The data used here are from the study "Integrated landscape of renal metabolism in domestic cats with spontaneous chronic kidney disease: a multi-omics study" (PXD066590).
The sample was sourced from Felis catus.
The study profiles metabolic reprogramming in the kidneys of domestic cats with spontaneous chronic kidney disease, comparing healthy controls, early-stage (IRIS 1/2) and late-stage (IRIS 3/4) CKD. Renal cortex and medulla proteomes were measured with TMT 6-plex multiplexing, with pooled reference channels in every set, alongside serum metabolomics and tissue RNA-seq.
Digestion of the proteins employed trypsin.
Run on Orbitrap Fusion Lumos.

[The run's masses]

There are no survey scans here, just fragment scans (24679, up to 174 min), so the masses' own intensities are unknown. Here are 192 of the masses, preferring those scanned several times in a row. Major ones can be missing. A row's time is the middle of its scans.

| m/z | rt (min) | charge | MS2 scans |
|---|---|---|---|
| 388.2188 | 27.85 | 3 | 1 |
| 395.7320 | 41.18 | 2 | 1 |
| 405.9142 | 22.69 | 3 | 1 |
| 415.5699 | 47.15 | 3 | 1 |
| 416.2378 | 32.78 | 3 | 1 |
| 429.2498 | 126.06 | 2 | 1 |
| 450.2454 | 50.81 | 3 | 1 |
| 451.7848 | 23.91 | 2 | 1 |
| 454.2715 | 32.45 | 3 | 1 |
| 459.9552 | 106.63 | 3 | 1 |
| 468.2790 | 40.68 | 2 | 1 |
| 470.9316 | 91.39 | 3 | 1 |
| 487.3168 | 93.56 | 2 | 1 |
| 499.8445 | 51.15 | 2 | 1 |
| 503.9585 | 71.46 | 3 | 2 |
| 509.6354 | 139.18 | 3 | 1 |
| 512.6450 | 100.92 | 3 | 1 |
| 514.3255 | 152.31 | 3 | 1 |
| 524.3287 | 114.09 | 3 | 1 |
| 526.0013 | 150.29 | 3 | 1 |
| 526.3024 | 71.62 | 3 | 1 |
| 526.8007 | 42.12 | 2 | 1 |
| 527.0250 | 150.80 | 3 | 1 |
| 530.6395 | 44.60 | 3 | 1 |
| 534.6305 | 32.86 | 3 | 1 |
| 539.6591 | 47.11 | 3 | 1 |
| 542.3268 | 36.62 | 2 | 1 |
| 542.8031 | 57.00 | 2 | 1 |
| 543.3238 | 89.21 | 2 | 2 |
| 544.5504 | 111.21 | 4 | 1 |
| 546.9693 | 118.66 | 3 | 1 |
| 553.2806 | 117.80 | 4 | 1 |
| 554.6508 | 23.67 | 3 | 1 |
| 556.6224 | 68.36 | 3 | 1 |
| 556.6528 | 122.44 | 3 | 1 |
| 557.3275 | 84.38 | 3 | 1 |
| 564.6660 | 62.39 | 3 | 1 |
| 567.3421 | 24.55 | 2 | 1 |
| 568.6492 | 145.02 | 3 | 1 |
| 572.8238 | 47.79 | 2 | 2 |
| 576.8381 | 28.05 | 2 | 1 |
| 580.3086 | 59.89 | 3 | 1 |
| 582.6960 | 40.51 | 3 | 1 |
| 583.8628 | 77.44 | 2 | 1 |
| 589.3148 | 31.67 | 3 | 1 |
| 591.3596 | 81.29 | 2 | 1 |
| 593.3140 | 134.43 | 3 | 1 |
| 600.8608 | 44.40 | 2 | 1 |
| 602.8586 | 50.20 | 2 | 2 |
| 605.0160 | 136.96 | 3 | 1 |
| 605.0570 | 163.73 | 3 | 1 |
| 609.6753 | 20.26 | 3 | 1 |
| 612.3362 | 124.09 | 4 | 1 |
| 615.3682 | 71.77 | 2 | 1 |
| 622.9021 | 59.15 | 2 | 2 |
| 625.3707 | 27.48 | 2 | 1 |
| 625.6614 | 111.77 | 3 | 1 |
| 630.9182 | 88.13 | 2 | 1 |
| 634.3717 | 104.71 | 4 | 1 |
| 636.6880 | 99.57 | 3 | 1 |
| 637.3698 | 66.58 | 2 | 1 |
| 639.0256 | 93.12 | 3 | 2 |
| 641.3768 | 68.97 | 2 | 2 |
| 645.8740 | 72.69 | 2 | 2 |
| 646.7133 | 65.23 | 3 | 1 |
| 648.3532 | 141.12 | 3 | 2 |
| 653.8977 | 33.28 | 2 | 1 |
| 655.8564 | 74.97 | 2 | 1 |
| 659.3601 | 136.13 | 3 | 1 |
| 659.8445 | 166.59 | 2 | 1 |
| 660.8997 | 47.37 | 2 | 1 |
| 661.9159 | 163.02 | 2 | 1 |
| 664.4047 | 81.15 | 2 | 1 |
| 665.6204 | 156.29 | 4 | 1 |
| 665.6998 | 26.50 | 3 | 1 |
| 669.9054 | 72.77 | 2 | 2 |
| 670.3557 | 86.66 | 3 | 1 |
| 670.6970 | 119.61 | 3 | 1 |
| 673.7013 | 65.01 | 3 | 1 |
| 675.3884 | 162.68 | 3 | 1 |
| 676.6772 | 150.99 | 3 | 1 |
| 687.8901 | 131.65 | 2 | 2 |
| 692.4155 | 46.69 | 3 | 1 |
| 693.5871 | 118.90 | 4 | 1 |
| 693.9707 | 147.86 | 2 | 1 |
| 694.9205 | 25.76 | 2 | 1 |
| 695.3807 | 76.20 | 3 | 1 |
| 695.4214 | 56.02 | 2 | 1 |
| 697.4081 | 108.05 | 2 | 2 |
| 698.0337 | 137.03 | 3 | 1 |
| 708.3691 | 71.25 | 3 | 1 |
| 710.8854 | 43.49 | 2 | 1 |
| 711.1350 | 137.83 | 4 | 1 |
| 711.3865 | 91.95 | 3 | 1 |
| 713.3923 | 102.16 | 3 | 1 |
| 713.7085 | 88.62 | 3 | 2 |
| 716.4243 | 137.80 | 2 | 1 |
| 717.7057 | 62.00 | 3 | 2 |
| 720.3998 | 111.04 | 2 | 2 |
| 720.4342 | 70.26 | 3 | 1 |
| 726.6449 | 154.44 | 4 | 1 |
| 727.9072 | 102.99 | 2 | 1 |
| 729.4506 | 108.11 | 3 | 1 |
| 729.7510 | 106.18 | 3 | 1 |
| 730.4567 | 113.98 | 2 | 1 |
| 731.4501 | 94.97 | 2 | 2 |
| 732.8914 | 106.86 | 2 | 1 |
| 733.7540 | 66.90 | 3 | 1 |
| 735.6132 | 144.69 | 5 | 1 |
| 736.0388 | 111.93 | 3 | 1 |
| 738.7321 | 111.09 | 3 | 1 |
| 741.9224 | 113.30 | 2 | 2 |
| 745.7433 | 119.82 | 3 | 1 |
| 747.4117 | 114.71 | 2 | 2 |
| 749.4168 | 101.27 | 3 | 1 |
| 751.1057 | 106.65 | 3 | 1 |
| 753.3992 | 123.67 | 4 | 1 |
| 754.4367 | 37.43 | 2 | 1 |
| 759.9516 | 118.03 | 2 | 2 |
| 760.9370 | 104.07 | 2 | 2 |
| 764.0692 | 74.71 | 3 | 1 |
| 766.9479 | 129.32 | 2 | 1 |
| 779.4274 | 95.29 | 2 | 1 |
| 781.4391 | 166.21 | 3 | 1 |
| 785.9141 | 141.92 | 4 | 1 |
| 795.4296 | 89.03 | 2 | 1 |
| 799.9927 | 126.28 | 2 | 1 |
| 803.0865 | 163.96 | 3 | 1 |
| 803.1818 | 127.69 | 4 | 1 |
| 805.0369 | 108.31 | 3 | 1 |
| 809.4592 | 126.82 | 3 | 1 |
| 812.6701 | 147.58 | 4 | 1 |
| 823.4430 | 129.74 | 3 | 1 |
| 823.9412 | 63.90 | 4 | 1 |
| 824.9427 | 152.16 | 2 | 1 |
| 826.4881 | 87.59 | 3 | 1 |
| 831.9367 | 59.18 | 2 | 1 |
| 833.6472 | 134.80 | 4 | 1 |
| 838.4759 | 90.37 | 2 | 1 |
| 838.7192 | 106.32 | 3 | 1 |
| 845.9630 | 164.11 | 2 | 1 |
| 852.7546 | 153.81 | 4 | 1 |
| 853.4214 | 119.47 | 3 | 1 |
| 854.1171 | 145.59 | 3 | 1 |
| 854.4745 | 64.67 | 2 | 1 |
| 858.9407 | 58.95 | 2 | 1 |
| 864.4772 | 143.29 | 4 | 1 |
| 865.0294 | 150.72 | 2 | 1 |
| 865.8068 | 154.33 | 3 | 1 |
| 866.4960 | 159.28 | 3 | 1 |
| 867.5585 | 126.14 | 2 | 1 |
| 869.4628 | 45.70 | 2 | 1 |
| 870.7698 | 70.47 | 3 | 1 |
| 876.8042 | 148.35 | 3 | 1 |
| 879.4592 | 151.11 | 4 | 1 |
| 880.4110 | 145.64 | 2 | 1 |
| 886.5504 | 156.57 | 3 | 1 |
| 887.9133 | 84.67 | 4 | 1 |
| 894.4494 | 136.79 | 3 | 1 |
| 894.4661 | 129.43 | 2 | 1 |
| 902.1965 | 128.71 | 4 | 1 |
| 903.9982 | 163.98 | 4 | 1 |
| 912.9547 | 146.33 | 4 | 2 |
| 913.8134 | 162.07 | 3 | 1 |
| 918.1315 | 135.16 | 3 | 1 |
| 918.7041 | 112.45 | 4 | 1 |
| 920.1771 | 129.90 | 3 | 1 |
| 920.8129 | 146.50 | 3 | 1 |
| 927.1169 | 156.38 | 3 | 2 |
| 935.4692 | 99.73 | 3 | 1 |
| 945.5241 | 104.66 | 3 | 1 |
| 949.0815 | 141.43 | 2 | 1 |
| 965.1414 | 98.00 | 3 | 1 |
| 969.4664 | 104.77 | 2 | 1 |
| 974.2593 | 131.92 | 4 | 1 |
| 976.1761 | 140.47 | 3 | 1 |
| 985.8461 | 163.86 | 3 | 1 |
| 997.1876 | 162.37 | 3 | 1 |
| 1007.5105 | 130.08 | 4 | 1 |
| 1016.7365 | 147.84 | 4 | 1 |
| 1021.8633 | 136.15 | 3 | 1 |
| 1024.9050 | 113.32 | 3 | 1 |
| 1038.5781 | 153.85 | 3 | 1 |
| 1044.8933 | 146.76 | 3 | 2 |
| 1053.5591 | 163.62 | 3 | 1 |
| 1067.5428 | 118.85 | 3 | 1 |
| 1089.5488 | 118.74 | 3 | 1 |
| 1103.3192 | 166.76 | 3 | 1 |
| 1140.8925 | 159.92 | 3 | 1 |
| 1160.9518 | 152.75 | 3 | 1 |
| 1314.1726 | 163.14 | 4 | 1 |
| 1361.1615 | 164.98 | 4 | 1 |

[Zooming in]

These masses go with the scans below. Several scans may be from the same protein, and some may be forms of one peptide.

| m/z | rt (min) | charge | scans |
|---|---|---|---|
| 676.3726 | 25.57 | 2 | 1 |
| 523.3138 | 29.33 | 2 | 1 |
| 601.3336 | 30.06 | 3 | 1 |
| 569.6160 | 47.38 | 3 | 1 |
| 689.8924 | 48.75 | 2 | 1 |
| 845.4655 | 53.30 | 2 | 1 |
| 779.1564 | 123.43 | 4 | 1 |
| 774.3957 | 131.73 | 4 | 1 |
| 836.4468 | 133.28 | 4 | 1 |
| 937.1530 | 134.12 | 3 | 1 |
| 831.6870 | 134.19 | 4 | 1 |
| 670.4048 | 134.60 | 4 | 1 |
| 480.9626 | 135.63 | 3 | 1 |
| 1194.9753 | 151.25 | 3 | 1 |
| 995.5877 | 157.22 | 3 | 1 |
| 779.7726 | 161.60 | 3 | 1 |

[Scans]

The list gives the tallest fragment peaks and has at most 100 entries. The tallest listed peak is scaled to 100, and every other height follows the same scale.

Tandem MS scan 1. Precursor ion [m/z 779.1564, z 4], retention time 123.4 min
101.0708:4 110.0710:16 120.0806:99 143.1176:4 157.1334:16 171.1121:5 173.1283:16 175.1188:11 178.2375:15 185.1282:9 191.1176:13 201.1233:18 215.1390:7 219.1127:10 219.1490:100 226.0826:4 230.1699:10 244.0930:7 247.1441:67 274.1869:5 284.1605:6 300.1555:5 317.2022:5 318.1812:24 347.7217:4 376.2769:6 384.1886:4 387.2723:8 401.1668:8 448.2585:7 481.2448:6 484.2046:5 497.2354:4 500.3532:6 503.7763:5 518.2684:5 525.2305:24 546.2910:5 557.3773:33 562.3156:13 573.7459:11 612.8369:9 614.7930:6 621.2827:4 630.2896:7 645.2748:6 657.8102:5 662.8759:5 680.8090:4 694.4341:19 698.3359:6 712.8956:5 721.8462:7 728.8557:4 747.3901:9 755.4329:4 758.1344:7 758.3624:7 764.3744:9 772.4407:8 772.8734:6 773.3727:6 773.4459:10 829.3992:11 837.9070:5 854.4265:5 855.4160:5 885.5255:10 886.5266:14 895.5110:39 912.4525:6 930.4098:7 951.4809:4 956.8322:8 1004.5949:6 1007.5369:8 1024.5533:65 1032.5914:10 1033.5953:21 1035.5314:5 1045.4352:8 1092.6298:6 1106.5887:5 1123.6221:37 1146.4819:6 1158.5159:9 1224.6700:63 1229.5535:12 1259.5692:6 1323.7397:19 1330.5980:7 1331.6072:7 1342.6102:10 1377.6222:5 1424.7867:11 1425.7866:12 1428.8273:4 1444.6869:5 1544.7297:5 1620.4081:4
Peak identities:
175.1188  y1
274.1869  y2
387.2723  y3
500.3532  y4
557.3773  y5
694.4341  y6
347.7217  y6++
895.5110  y8
448.2585  y8++
1024.5533  y9
1123.6221  y10
562.3156  y10++
1224.6700  y11
612.8369  y11++
1323.7397  y12
1424.7867  y13
712.8956  y13++
247.1441  b2
318.1812  b3
546.2910  b5
503.7763  y9-H2O++
1106.5887  y10-NH3
219.1490  a2
143.1176  int. GL-CO
157.1334  int. AL-CO
171.1121  int. GL
173.1283  int. TV-CO
185.1282  int. AL
191.1176  int. FA-CO
201.1233  int. TV
215.1390  int. TL
219.1127  int. FA
244.0930  int. DQ
300.1555  int. ALD
401.1668  int. PSTD
101.0708  imm Q
110.0710  imm H
120.0806  imm F
1425.7866  y13 isotope
Top hit: VFALDQNMRPSTDTLTVTVENSHGLLVR, 0.99

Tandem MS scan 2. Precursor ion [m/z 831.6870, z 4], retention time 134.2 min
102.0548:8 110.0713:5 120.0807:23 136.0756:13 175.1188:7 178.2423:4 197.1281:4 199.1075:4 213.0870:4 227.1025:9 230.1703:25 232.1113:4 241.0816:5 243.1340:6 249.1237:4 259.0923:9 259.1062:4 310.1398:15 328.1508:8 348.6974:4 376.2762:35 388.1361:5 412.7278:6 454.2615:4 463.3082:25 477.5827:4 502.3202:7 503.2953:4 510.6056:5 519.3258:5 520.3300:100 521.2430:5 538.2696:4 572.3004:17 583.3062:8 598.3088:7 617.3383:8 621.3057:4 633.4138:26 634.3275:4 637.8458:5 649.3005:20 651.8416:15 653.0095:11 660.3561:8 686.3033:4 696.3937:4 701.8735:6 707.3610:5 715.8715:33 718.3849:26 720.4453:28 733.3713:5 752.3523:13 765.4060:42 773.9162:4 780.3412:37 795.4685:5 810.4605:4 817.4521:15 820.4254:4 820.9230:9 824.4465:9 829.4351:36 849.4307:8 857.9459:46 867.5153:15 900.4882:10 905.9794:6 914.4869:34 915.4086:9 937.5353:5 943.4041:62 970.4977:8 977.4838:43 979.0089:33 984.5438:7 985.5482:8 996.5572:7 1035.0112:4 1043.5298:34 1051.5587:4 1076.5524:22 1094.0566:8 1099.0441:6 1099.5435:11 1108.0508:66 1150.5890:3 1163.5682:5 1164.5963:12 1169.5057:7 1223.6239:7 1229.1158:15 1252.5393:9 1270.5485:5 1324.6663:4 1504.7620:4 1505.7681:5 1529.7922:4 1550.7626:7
Peak identities:
376.2762  y1
463.3082  y2
520.3300  y3
633.4138  y4
720.4453  y5
867.5153  y6
996.5572  y7
454.2615  b2
583.3062  b3
696.3937  b4
348.6974  b4++
824.4465  b5
412.7278  b5++
937.5353  b6
651.8416  b9++
715.8715  b10++
477.5827  b10+++
1529.7922  b11
765.4060  b11++
510.6056  b11+++
829.4351  b12++
857.9459  b13++
572.3004  b13+++
914.4869  b14++
979.0089  b15++
653.0095  b15+++
1043.5298  b16++
1108.0508  b17++
1164.5963  b18++
1229.1158  b19++
502.3202  y3-H2O
707.3610  b10-NH3++
820.4254  b12-H2O++
820.9230  b12-NH3++
849.4307  b13-NH3++
905.9794  b14-NH3++
970.4977  b15-NH3++
1035.0112  b16-NH3++
1099.0441  b17-H2O++
1099.5435  b17-NH3++
241.0816  int. EE-H2O
243.1340  int. EL
259.0923  int. EE
388.1361  int. EEE
102.0548  imm E
110.0713  imm H
120.0807  imm F
230.1703  intact tag
Top hit: [+229.1629]-SHELQLNNHQVQGLEEELEFSLGSK[+229.1629], 0.99

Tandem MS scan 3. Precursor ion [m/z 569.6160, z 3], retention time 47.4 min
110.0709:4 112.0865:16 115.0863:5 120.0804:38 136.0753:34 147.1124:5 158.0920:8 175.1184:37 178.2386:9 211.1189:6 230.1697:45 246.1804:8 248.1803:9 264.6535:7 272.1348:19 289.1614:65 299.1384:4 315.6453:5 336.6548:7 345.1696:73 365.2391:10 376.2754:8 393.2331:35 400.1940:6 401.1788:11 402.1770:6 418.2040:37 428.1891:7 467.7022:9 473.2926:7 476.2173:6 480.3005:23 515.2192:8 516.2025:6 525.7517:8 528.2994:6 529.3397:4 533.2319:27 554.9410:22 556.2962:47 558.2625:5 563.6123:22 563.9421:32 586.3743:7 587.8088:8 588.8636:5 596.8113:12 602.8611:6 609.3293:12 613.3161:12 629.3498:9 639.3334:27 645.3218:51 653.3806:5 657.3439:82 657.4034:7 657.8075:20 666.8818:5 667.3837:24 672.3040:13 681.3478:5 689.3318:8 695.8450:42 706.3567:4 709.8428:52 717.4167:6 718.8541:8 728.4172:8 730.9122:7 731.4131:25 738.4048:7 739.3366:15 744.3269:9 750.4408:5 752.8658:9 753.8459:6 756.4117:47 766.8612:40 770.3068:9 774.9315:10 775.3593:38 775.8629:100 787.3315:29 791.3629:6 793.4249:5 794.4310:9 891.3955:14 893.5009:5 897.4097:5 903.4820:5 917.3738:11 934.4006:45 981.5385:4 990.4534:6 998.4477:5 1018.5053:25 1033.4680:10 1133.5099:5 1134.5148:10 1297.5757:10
Peak identities:
175.1184  y1
289.1614  y2
418.2040  y3
533.2319  y4
689.3318  y5
345.1696  y5++
476.2173  y7++
525.7517  y8++
657.8075  y10++
393.2331  b1
556.2962  b2
657.3439  b3
756.4117  b4
903.4820  b5
1018.5053  b6
587.8088  b7++
645.3218  b8++
709.8428  b9++
766.8612  b10++
158.0920  y1-NH3
272.1348  y2-NH3
400.1940  y3-H2O
401.1788  y3-NH3
515.2192  y4-H2O
516.2025  y4-NH3
672.3040  y5-NH3
336.6548  y5-NH3++
787.3315  y6-NH3
934.4006  y7-NH3
467.7022  y7-NH3++
1033.4680  y8-NH3
1134.5148  y9-NH3
1297.5757  y10-NH3
639.3334  b3-H2O
738.4048  b4-H2O
365.2391  a1
528.2994  a2
629.3498  a3
728.4172  a4
563.6123  prec-H2O+++
563.9421  prec-NH3+++
112.0865  imm R-NH3
120.0804  imm F
136.0753  imm Y
230.1697  intact tag
Top hit: [+229.1629]-YYTVFDRDENR, 0.99

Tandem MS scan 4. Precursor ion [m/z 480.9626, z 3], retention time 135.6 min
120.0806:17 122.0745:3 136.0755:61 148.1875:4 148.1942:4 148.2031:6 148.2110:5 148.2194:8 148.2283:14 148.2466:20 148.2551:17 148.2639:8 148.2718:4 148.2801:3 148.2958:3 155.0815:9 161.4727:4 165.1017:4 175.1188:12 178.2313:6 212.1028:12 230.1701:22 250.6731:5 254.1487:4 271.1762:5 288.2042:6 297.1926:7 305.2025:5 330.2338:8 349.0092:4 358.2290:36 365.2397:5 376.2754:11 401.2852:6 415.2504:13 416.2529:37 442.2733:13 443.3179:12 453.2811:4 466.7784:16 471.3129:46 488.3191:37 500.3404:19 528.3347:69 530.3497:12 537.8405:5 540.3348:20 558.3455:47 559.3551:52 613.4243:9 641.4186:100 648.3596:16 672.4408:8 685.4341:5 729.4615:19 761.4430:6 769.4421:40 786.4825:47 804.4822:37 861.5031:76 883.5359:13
Peak identities:
175.1188  y1
288.2042  y2
401.2852  y3
488.3191  y4
559.3551  y5
672.4408  y6
729.4615  y7
786.4825  y8
883.5359  y9
442.2733  y9++
358.2290  b2
471.3129  b3
558.3455  b4
769.4421  b7
271.1762  y2-NH3
540.3348  b4-H2O
330.2338  a2
443.3179  a3
530.3497  a4
212.1028  int. PGG
230.1701  intact tag
Top hit: [+229.1629]-GALSPGGLASLLR, 0.99

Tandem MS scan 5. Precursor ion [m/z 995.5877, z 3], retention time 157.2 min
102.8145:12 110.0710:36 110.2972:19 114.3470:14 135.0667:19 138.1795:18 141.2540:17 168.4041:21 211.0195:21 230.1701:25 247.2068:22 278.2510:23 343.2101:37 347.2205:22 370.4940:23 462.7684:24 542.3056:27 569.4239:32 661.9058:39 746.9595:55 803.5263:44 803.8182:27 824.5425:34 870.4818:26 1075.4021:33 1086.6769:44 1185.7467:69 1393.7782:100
Peak identities:
343.2101  y3
1393.7782  y13
569.4239  b3
803.5263  b5
1086.6769  b8
1185.7467  b9
661.9058  b10++
746.9595  b12++
110.0710  imm H
230.1701  intact tag
Top hit: [+229.1629]-LLLFSPSVVHLGVPLSVGLQLQDAPR, 0.90

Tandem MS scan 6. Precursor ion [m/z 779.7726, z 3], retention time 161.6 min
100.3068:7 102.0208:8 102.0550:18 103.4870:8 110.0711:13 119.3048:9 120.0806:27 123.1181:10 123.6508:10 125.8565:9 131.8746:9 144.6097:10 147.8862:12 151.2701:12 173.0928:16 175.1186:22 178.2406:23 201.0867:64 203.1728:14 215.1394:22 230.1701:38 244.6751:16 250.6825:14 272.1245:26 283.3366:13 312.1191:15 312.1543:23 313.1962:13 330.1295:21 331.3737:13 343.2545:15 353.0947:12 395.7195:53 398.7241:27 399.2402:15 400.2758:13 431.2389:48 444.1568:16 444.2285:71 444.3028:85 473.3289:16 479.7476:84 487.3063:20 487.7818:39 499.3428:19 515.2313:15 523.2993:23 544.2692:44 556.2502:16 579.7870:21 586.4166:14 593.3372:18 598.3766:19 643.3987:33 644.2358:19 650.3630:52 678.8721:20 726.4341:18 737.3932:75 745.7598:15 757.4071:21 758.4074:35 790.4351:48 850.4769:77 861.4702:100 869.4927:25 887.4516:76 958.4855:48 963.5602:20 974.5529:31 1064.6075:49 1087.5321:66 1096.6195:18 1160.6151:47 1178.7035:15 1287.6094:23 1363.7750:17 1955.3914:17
Peak identities:
175.1186  y1
593.3372  y5
650.3630  y6
737.3932  y7
850.4769  y8
963.5602  y9
1064.6075  y10
499.3428  b3
643.3987  b5
790.4351  b6
861.4702  b7
974.5529  b8
1160.6151  b10
726.4341  b6-CH4SO
1096.6195  b10-CH4SO
120.0806  imm F
230.1701  intact tag
Top hit: [+229.1629]-VGLSGM[+15.9949]AIADITLLSGFSALR, 0.99

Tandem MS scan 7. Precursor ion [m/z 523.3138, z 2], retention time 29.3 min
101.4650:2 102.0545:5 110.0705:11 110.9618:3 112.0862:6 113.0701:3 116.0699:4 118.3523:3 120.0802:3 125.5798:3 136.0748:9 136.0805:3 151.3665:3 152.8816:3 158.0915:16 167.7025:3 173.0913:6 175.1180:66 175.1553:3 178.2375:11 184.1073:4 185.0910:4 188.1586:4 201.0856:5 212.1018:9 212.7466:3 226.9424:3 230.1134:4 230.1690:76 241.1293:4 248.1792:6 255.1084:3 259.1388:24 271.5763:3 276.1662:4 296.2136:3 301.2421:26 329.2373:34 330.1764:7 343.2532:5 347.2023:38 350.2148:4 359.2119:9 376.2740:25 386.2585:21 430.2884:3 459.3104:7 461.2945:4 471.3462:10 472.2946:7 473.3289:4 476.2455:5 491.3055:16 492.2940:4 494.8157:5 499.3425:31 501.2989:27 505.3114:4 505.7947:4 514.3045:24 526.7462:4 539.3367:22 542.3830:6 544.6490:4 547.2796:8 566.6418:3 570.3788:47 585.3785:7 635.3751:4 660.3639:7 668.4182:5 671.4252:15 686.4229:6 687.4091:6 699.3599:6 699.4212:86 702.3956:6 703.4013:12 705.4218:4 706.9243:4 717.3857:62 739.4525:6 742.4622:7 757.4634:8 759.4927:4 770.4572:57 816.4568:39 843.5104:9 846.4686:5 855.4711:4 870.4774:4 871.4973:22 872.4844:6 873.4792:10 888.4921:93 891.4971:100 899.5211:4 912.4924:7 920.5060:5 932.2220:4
Peak identities:
175.1180  y1
276.1662  y2
347.2023  y3
476.2455  y4
547.2796  y5
660.3639  y6
717.3857  y7
329.2373  b1
386.2585  b2
499.3425  b3
570.3788  b4
699.4212  b5
770.4572  b6
871.4973  b7
158.0915  y1-NH3
259.1388  y2-NH3
330.1764  y3-NH3
230.1134  y4-NH3++
301.2421  a1
471.3462  a3
542.3830  a4
671.4252  a5
742.4622  a6
843.5104  a7
514.3045  prec-H2O++
173.0913  int. AT
201.0856  int. AE
102.0545  imm E
112.0862  imm R-NH3
230.1690  intact tag
Top hit: [+229.1629]-VGLAEATR, 0.99

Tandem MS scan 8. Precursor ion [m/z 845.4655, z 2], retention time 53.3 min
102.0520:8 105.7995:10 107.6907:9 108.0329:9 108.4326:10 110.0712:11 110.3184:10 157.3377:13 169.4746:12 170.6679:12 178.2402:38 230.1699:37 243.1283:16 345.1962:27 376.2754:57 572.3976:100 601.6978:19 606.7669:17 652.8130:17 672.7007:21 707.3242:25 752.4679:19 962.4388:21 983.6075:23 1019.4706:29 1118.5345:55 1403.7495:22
Peak identities:
376.2754  y1
572.3976  y3
983.6075  y8
345.1962  b1
707.3242  b5
962.4388  b8
1019.4706  b9
1118.5345  b10
230.1699  intact tag
Top hit: [+229.1629]-DMSGSPASGVPVK[+229.1629], 0.99

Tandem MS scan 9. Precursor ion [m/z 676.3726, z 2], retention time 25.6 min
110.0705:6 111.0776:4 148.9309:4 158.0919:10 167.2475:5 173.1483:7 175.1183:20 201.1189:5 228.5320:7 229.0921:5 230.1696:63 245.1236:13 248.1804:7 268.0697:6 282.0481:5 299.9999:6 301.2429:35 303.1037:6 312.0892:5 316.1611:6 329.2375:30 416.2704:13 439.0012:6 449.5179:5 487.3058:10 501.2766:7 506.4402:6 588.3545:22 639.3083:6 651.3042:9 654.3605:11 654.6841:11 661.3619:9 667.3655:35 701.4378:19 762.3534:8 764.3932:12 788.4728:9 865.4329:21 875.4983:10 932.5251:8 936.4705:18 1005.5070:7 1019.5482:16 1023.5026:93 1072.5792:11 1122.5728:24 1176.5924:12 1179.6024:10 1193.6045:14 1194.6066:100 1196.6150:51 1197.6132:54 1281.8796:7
Peak identities:
175.1183  y1
651.3042  y7
764.3932  y8
865.4329  y9
936.4705  y10
1023.5026  y11
329.2375  b1
416.2704  b2
487.3058  b3
588.3545  b4
701.4378  b5
788.4728  b6
875.4983  b7
932.5251  b8
1019.5482  b9
158.0919  y1-NH3
245.1236  y2-NH3
316.1611  y3-NH3
1072.5792  b10-H2O
301.2429  a1
667.3655  prec-H2O++
230.1696  intact tag
Top hit: [+229.1629]-VSATLSSGSASR, 0.99

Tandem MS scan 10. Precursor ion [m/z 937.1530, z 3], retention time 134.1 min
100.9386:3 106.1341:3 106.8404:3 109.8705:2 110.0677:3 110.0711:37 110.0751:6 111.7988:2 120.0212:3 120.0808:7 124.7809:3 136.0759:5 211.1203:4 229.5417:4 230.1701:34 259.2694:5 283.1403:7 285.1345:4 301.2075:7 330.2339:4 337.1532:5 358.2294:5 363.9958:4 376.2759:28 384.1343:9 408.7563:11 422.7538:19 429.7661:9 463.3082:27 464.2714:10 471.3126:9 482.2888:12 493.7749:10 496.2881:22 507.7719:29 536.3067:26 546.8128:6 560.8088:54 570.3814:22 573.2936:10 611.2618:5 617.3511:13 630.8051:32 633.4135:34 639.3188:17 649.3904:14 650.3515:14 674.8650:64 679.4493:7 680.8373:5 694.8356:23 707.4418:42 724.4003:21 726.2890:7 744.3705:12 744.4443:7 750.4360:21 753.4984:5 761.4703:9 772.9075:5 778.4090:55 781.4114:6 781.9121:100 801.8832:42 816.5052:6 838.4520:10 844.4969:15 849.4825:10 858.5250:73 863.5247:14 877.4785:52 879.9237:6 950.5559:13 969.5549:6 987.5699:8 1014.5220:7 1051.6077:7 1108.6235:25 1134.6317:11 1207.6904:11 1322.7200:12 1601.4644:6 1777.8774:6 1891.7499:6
Peak identities:
376.2759  y1
536.3067  y2
649.3904  y3
750.4360  y4
863.5247  y5
950.5559  y6
1051.6077  y7
1108.6235  y8
1207.6904  y9
1322.7200  y10
301.2075  b1
464.2714  b2
650.3515  b3
778.4090  b4
877.4785  b5
507.7719  b6++
573.2936  b7++
630.8051  b8++
694.8356  b9++
744.3705  b10++
801.8832  b11++
879.9237  b13++
849.4825  a5
384.1343  int. HMD
110.0711  imm H
136.0759  imm Y
230.1701  intact tag
Top hit: [+229.1629]-AYWQVHMDQVDVGTSLTLC[+57.0215]K[+229.1629], 0.99

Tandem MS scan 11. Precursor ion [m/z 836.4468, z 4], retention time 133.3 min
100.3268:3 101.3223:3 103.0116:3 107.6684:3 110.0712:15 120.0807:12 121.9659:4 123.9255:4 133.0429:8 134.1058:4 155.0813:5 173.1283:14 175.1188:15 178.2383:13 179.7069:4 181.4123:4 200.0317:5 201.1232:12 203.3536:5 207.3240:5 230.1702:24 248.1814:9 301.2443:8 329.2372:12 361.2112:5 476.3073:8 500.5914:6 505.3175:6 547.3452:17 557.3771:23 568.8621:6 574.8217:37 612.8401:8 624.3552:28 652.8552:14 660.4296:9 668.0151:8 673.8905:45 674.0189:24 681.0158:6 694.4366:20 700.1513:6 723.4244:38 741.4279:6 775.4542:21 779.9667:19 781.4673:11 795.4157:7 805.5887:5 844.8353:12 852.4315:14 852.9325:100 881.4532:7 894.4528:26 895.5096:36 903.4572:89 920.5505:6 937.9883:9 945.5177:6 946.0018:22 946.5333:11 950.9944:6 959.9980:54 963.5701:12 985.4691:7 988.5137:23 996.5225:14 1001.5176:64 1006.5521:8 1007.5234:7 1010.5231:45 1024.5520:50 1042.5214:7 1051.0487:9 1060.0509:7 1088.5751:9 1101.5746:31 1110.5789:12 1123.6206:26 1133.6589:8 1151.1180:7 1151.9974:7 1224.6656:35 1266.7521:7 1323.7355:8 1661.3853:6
Against scan 1, the neutral mass is about 229.16 Da heavier. Recurring here: that scan's y5, y6, y8, y9, y10, y11, y11++ and y12. Moved by the same mass: that scan's b2 to 476.3073, b3 to 547.3452, b5 to 775.4542.
Peak identities:
175.1188  y1
557.3771  y5
694.4366  y6
781.4673  y7
895.5096  y8
1024.5520  y9
1123.6206  y10
1224.6656  y11
612.8401  y11++
1323.7355  y12
329.2372  b1
476.3073  b2
547.3452  b3
660.4296  b4
775.4542  b5
652.8552  b9++
795.4157  b12++
852.9325  b13++
903.4572  b14++
959.9980  b15++
1010.5231  b16++
1060.0509  b17++
1110.5789  b18++
1007.5234  y9-NH3
894.4528  b14-H2O++
950.9944  b15-H2O++
1001.5176  b16-H2O++
1051.0487  b17-H2O++
1101.5746  b18-H2O++
1151.1180  b19-H2O++
301.2443  a1
173.1283  int. TV-CO
201.1232  int. TV
110.0712  imm H
120.0807  imm F
230.1702  intact tag
Top hit: [+229.1629]-VFALDQNMRPSTDTLTVTVENSHGLLVR, 0.99

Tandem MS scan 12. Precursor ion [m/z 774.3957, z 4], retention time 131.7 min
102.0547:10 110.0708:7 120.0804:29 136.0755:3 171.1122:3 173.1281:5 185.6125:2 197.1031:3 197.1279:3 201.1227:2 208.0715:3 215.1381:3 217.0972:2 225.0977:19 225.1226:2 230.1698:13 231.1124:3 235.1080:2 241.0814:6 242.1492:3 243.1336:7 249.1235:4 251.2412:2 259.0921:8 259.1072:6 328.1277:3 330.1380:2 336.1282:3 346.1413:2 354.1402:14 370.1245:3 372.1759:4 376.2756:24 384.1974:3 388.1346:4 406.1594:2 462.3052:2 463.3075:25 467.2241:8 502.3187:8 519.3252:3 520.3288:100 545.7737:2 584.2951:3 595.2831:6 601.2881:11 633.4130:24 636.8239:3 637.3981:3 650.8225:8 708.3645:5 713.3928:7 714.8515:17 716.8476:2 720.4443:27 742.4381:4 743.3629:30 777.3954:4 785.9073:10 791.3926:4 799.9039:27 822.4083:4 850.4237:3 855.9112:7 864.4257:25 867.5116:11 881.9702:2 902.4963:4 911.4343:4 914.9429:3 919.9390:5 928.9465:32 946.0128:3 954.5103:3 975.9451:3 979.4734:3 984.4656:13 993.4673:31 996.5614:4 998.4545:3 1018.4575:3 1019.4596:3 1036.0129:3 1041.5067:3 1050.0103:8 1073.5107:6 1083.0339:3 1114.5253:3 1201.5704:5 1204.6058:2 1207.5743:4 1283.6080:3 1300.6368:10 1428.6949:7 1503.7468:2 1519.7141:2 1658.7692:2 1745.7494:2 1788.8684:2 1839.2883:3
Compared with scan 2, the neutral mass is about 229.17 Da lighter. Shared peaks include scan 2's y1, y2, y3, y4, y5, y6 and y7. Moved by the same mass: that scan's b2 to 225.0977, b3 to 354.1402, b4 to 467.2241, b5 to 595.2831, b6 to 708.3645.
Peak identities:
376.2756  y1
463.3075  y2
520.3288  y3
633.4130  y4
720.4443  y5
867.5116  y6
996.5614  y7
225.0977  b2
354.1402  b3
467.2241  b4
595.2831  b5
708.3645  b6
822.4083  b7
1073.5107  b9
1201.5704  b10
601.2881  b10++
1300.6368  b11
650.8225  b11++
1428.6949  b12
714.8515  b12++
743.3629  b13++
799.9039  b14++
864.4257  b15++
928.9465  b16++
993.4673  b17++
1050.0103  b18++
1114.5253  b19++
502.3187  y3-H2O
336.1282  b3-H2O
1283.6080  b11-NH3
791.3926  b14-NH3++
855.9112  b15-NH3++
919.9390  b16-H2O++
984.4656  b17-H2O++
197.1031  a2
171.1122  int. GL
173.1281  int. SL-CO
201.1227  int. SL
215.1381  int. EL-CO
217.0972  int. FS-H2O
225.1226  int. EL-H2O
235.1080  int. FS
241.0814  int. EE-H2O
242.1492  int. LQ
243.1336  int. EL
259.0921  int. EE
370.1245  int. EEE-H2O
372.1759  int. LEE
388.1346  int. EEE
102.0547  imm E
110.0708  imm H
120.0804  imm F
230.1698  intact tag
Top hit: SHELQLNNHQVQGLEEELEFSLGSK[+229.1629], 0.99

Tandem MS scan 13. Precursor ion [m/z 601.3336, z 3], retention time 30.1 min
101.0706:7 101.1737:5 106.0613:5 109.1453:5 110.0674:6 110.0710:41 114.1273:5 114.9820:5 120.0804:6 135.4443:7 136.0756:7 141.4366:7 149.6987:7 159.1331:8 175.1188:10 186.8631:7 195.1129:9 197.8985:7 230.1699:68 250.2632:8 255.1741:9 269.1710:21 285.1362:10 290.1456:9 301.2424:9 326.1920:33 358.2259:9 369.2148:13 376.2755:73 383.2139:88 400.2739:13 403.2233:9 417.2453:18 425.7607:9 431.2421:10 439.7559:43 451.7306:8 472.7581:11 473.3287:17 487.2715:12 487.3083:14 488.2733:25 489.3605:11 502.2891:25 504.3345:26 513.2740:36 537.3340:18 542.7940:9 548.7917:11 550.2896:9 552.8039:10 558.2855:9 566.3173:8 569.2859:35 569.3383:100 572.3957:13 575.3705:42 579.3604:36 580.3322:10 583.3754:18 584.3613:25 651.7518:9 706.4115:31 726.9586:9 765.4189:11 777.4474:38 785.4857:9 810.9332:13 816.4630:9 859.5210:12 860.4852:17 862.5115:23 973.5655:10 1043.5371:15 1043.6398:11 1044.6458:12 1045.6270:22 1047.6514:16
Peak identities:
376.2755  y1
504.3345  y2
575.3705  y3
706.4115  y4
777.4474  y5
400.2739  b2
537.3340  b3
269.1710  b3++
326.1920  b4++
765.4189  b5
383.2139  b5++
439.7559  b6++
513.2740  b7++
548.7917  b8++
487.3083  y2-NH3
973.5655  y7-CH4SO
860.4852  b6-H2O
431.2421  b6-NH3++
301.2424  a1
101.0706  imm Q
110.0710  imm H
230.1699  intact tag
Top hit: [+229.1629]-VAHNNLM[+15.9949]AMAQK[+229.1629], 0.99

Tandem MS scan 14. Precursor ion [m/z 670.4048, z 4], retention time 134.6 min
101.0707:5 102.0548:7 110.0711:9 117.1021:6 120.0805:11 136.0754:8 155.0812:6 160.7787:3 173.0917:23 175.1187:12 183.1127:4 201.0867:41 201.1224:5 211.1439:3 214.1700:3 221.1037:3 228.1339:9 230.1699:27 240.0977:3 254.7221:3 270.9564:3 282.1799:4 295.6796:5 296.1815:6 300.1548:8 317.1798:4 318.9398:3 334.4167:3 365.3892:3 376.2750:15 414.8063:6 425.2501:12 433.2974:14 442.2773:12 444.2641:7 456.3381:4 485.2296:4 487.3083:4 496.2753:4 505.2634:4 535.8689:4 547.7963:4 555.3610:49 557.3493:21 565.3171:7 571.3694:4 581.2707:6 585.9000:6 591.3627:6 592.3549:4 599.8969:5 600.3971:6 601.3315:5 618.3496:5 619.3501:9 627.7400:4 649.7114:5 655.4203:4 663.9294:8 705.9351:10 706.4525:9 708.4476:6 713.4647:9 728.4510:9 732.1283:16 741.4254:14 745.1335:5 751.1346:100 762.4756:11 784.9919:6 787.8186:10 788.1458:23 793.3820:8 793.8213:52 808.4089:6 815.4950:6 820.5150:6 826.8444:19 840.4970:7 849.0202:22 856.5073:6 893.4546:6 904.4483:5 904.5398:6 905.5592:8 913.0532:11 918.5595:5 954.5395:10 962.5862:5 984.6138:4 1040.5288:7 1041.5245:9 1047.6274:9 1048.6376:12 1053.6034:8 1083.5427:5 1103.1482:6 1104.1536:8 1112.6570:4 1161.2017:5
Peak identities:
175.1187  y1
442.2773  y4
555.3610  y5
741.4254  y7
840.4970  y8
954.5395  y9
1053.6034  y10
705.9351  y11++
762.4756  y12++
627.7400  y13+++
708.4476  y15+++
732.1283  y16+++
751.1346  y17+++
793.8213  y18+++
826.8444  y19+++
201.0867  b2
300.1548  b3
425.2501  y4-NH3
173.0917  a2
155.0812  int. PG
211.1439  int. LP
228.1339  int. VQ
487.3083  int. EK[+229.1629]
101.0707  imm Q
102.0548  imm E
230.1699  intact tag
Top hit: AEVQGALEK[+229.1629]LK[+229.1629]VNVADLPGLR, 0.99

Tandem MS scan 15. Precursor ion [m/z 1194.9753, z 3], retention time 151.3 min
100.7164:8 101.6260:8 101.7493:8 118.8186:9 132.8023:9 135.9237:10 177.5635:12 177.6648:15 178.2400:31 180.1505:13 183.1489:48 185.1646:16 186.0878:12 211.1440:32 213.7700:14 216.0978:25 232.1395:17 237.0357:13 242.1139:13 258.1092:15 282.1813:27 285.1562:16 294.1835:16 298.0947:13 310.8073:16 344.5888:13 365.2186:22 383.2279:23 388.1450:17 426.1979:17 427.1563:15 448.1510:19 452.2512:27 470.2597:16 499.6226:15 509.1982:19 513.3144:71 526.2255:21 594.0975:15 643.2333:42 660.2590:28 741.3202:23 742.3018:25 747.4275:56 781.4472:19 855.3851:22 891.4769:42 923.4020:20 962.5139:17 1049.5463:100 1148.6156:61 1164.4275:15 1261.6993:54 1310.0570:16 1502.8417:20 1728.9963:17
Peak identities:
232.1395  y2
513.3144  y5
747.4275  y7
891.4769  y9
962.5139  y10
1049.5463  y11
1148.6156  y12
1261.6993  y13
1502.8417  y15
216.0978  b2
388.1450  b4
660.2590  b7
643.2333  b7-NH3
741.3202  b8-H2O
742.3018  b8-NH3
855.3851  b9-NH3
183.1489  int. IP-CO
186.0878  int. GQ
211.1440  int. IP
242.1139  int. GSP
282.1813  int. PIA
285.1562  int. GQV
383.2279  int. PIAT
470.2597  int. EVQL
Top hit: NTDGSGQVIIPIATSPTISEVQLLVSAGSPHPAIGR, 0.90

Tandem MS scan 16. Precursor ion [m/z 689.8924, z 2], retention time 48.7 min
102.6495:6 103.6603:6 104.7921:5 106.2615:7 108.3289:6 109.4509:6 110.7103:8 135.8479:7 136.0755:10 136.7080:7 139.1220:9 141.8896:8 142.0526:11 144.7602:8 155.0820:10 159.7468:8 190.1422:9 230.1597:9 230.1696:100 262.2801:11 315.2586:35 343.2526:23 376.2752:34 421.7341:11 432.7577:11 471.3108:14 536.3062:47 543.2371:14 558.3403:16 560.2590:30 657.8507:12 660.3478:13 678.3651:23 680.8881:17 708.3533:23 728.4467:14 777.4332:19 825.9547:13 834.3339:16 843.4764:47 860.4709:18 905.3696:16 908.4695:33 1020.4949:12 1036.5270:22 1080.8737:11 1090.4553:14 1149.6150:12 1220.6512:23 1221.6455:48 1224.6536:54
Peak identities:
376.2752  y1
536.3062  y2
708.3533  y4
908.4695  y6
1036.5270  y7
343.2526  b1
471.3108  b2
558.3403  b3
728.4467  b5
843.4764  b6
315.2586  a1
680.8881  prec-H2O++
230.1696  intact tag
Top hit: [+229.1629]-IQSLGDC[+57.0215]K[+229.1629], 0.99

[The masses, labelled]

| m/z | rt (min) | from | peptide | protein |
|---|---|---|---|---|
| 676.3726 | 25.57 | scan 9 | [+229.1629]-VSATLSSGSASR | C4a anaphylatoxin (A0ABI7YU38) |
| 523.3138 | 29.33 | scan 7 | [+229.1629]-VGLAEATR | Cathepsin D (A0ABI7W5T3) |
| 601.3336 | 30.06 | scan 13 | [+229.1629]-VAHNNLM[+15.9949]AMAQK[+229.1629] | C4a anaphylatoxin (A0ABI7YU38) |
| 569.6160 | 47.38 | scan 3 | [+229.1629]-YYTVFDRDENR | Cathepsin D (A0ABI7W5T3) |
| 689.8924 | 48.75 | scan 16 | [+229.1629]-IQSLGDC[+57.0215]K[+229.1629] | AARS1 |
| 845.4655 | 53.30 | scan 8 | [+229.1629]-DMSGSPASGVPVK[+229.1629] | C4a anaphylatoxin (A0ABI7YU38) |
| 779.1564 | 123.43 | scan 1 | VFALDQNMRPSTDTLTVTVENSHGLLVR | C4a anaphylatoxin (A0ABI7YU38) |
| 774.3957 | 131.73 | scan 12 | SHELQLNNHQVQGLEEELEFSLGSK[+229.1629] | C4a anaphylatoxin (A0ABI7YU38) |
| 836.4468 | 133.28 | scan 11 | [+229.1629]-VFALDQNMRPSTDTLTVTVENSHGLLVR | C4a anaphylatoxin (A0ABI7YU38) |
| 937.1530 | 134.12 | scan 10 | [+229.1629]-AYWQVHMDQVDVGTSLTLC[+57.0215]K[+229.1629] | Cathepsin D (A0ABI7W5T3) |
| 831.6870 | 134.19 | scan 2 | [+229.1629]-SHELQLNNHQVQGLEEELEFSLGSK[+229.1629] | C4a anaphylatoxin (A0ABI7YU38) |
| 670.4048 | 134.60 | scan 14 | AEVQGALEK[+229.1629]LK[+229.1629]VNVADLPGLR | C4a anaphylatoxin (A0ABI7YU38) |
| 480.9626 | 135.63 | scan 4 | [+229.1629]-GALSPGGLASLLR | C4a anaphylatoxin (A0ABI7YU38) |
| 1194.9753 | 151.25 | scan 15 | NTDGSGQVIIPIATSPTISEVQLLVSAGSPHPAIGR | C4a anaphylatoxin (A0ABI7YU38) |
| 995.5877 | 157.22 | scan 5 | [+229.1629]-LLLFSPSVVHLGVPLSVGLQLQDAPR | C4a anaphylatoxin (A0ABI7YU38) |
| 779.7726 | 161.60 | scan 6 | [+229.1629]-VGLSGM[+15.9949]AIADITLLSGFSALR | C4a anaphylatoxin (A0ABI7YU38) |

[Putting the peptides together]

- Scans 1, 2, 4, 5, 6, 8, 9, 11, 12, 13, 14 and 15: 10 peptides of C4a anaphylatoxin (A0ABI7YU38). These scans cover residues 128-153, 265-292, 422-442, 497-521, 528-563, 1097-1109, 1316-1327, 1445-1469 and 1582-1602 of its 1848 residues.
- Scans 3, 7 and 10: 3 peptides of Cathepsin D (A0ABI7W5T3). These scans cover residues 265-284 and 390-408 of its 409 residues.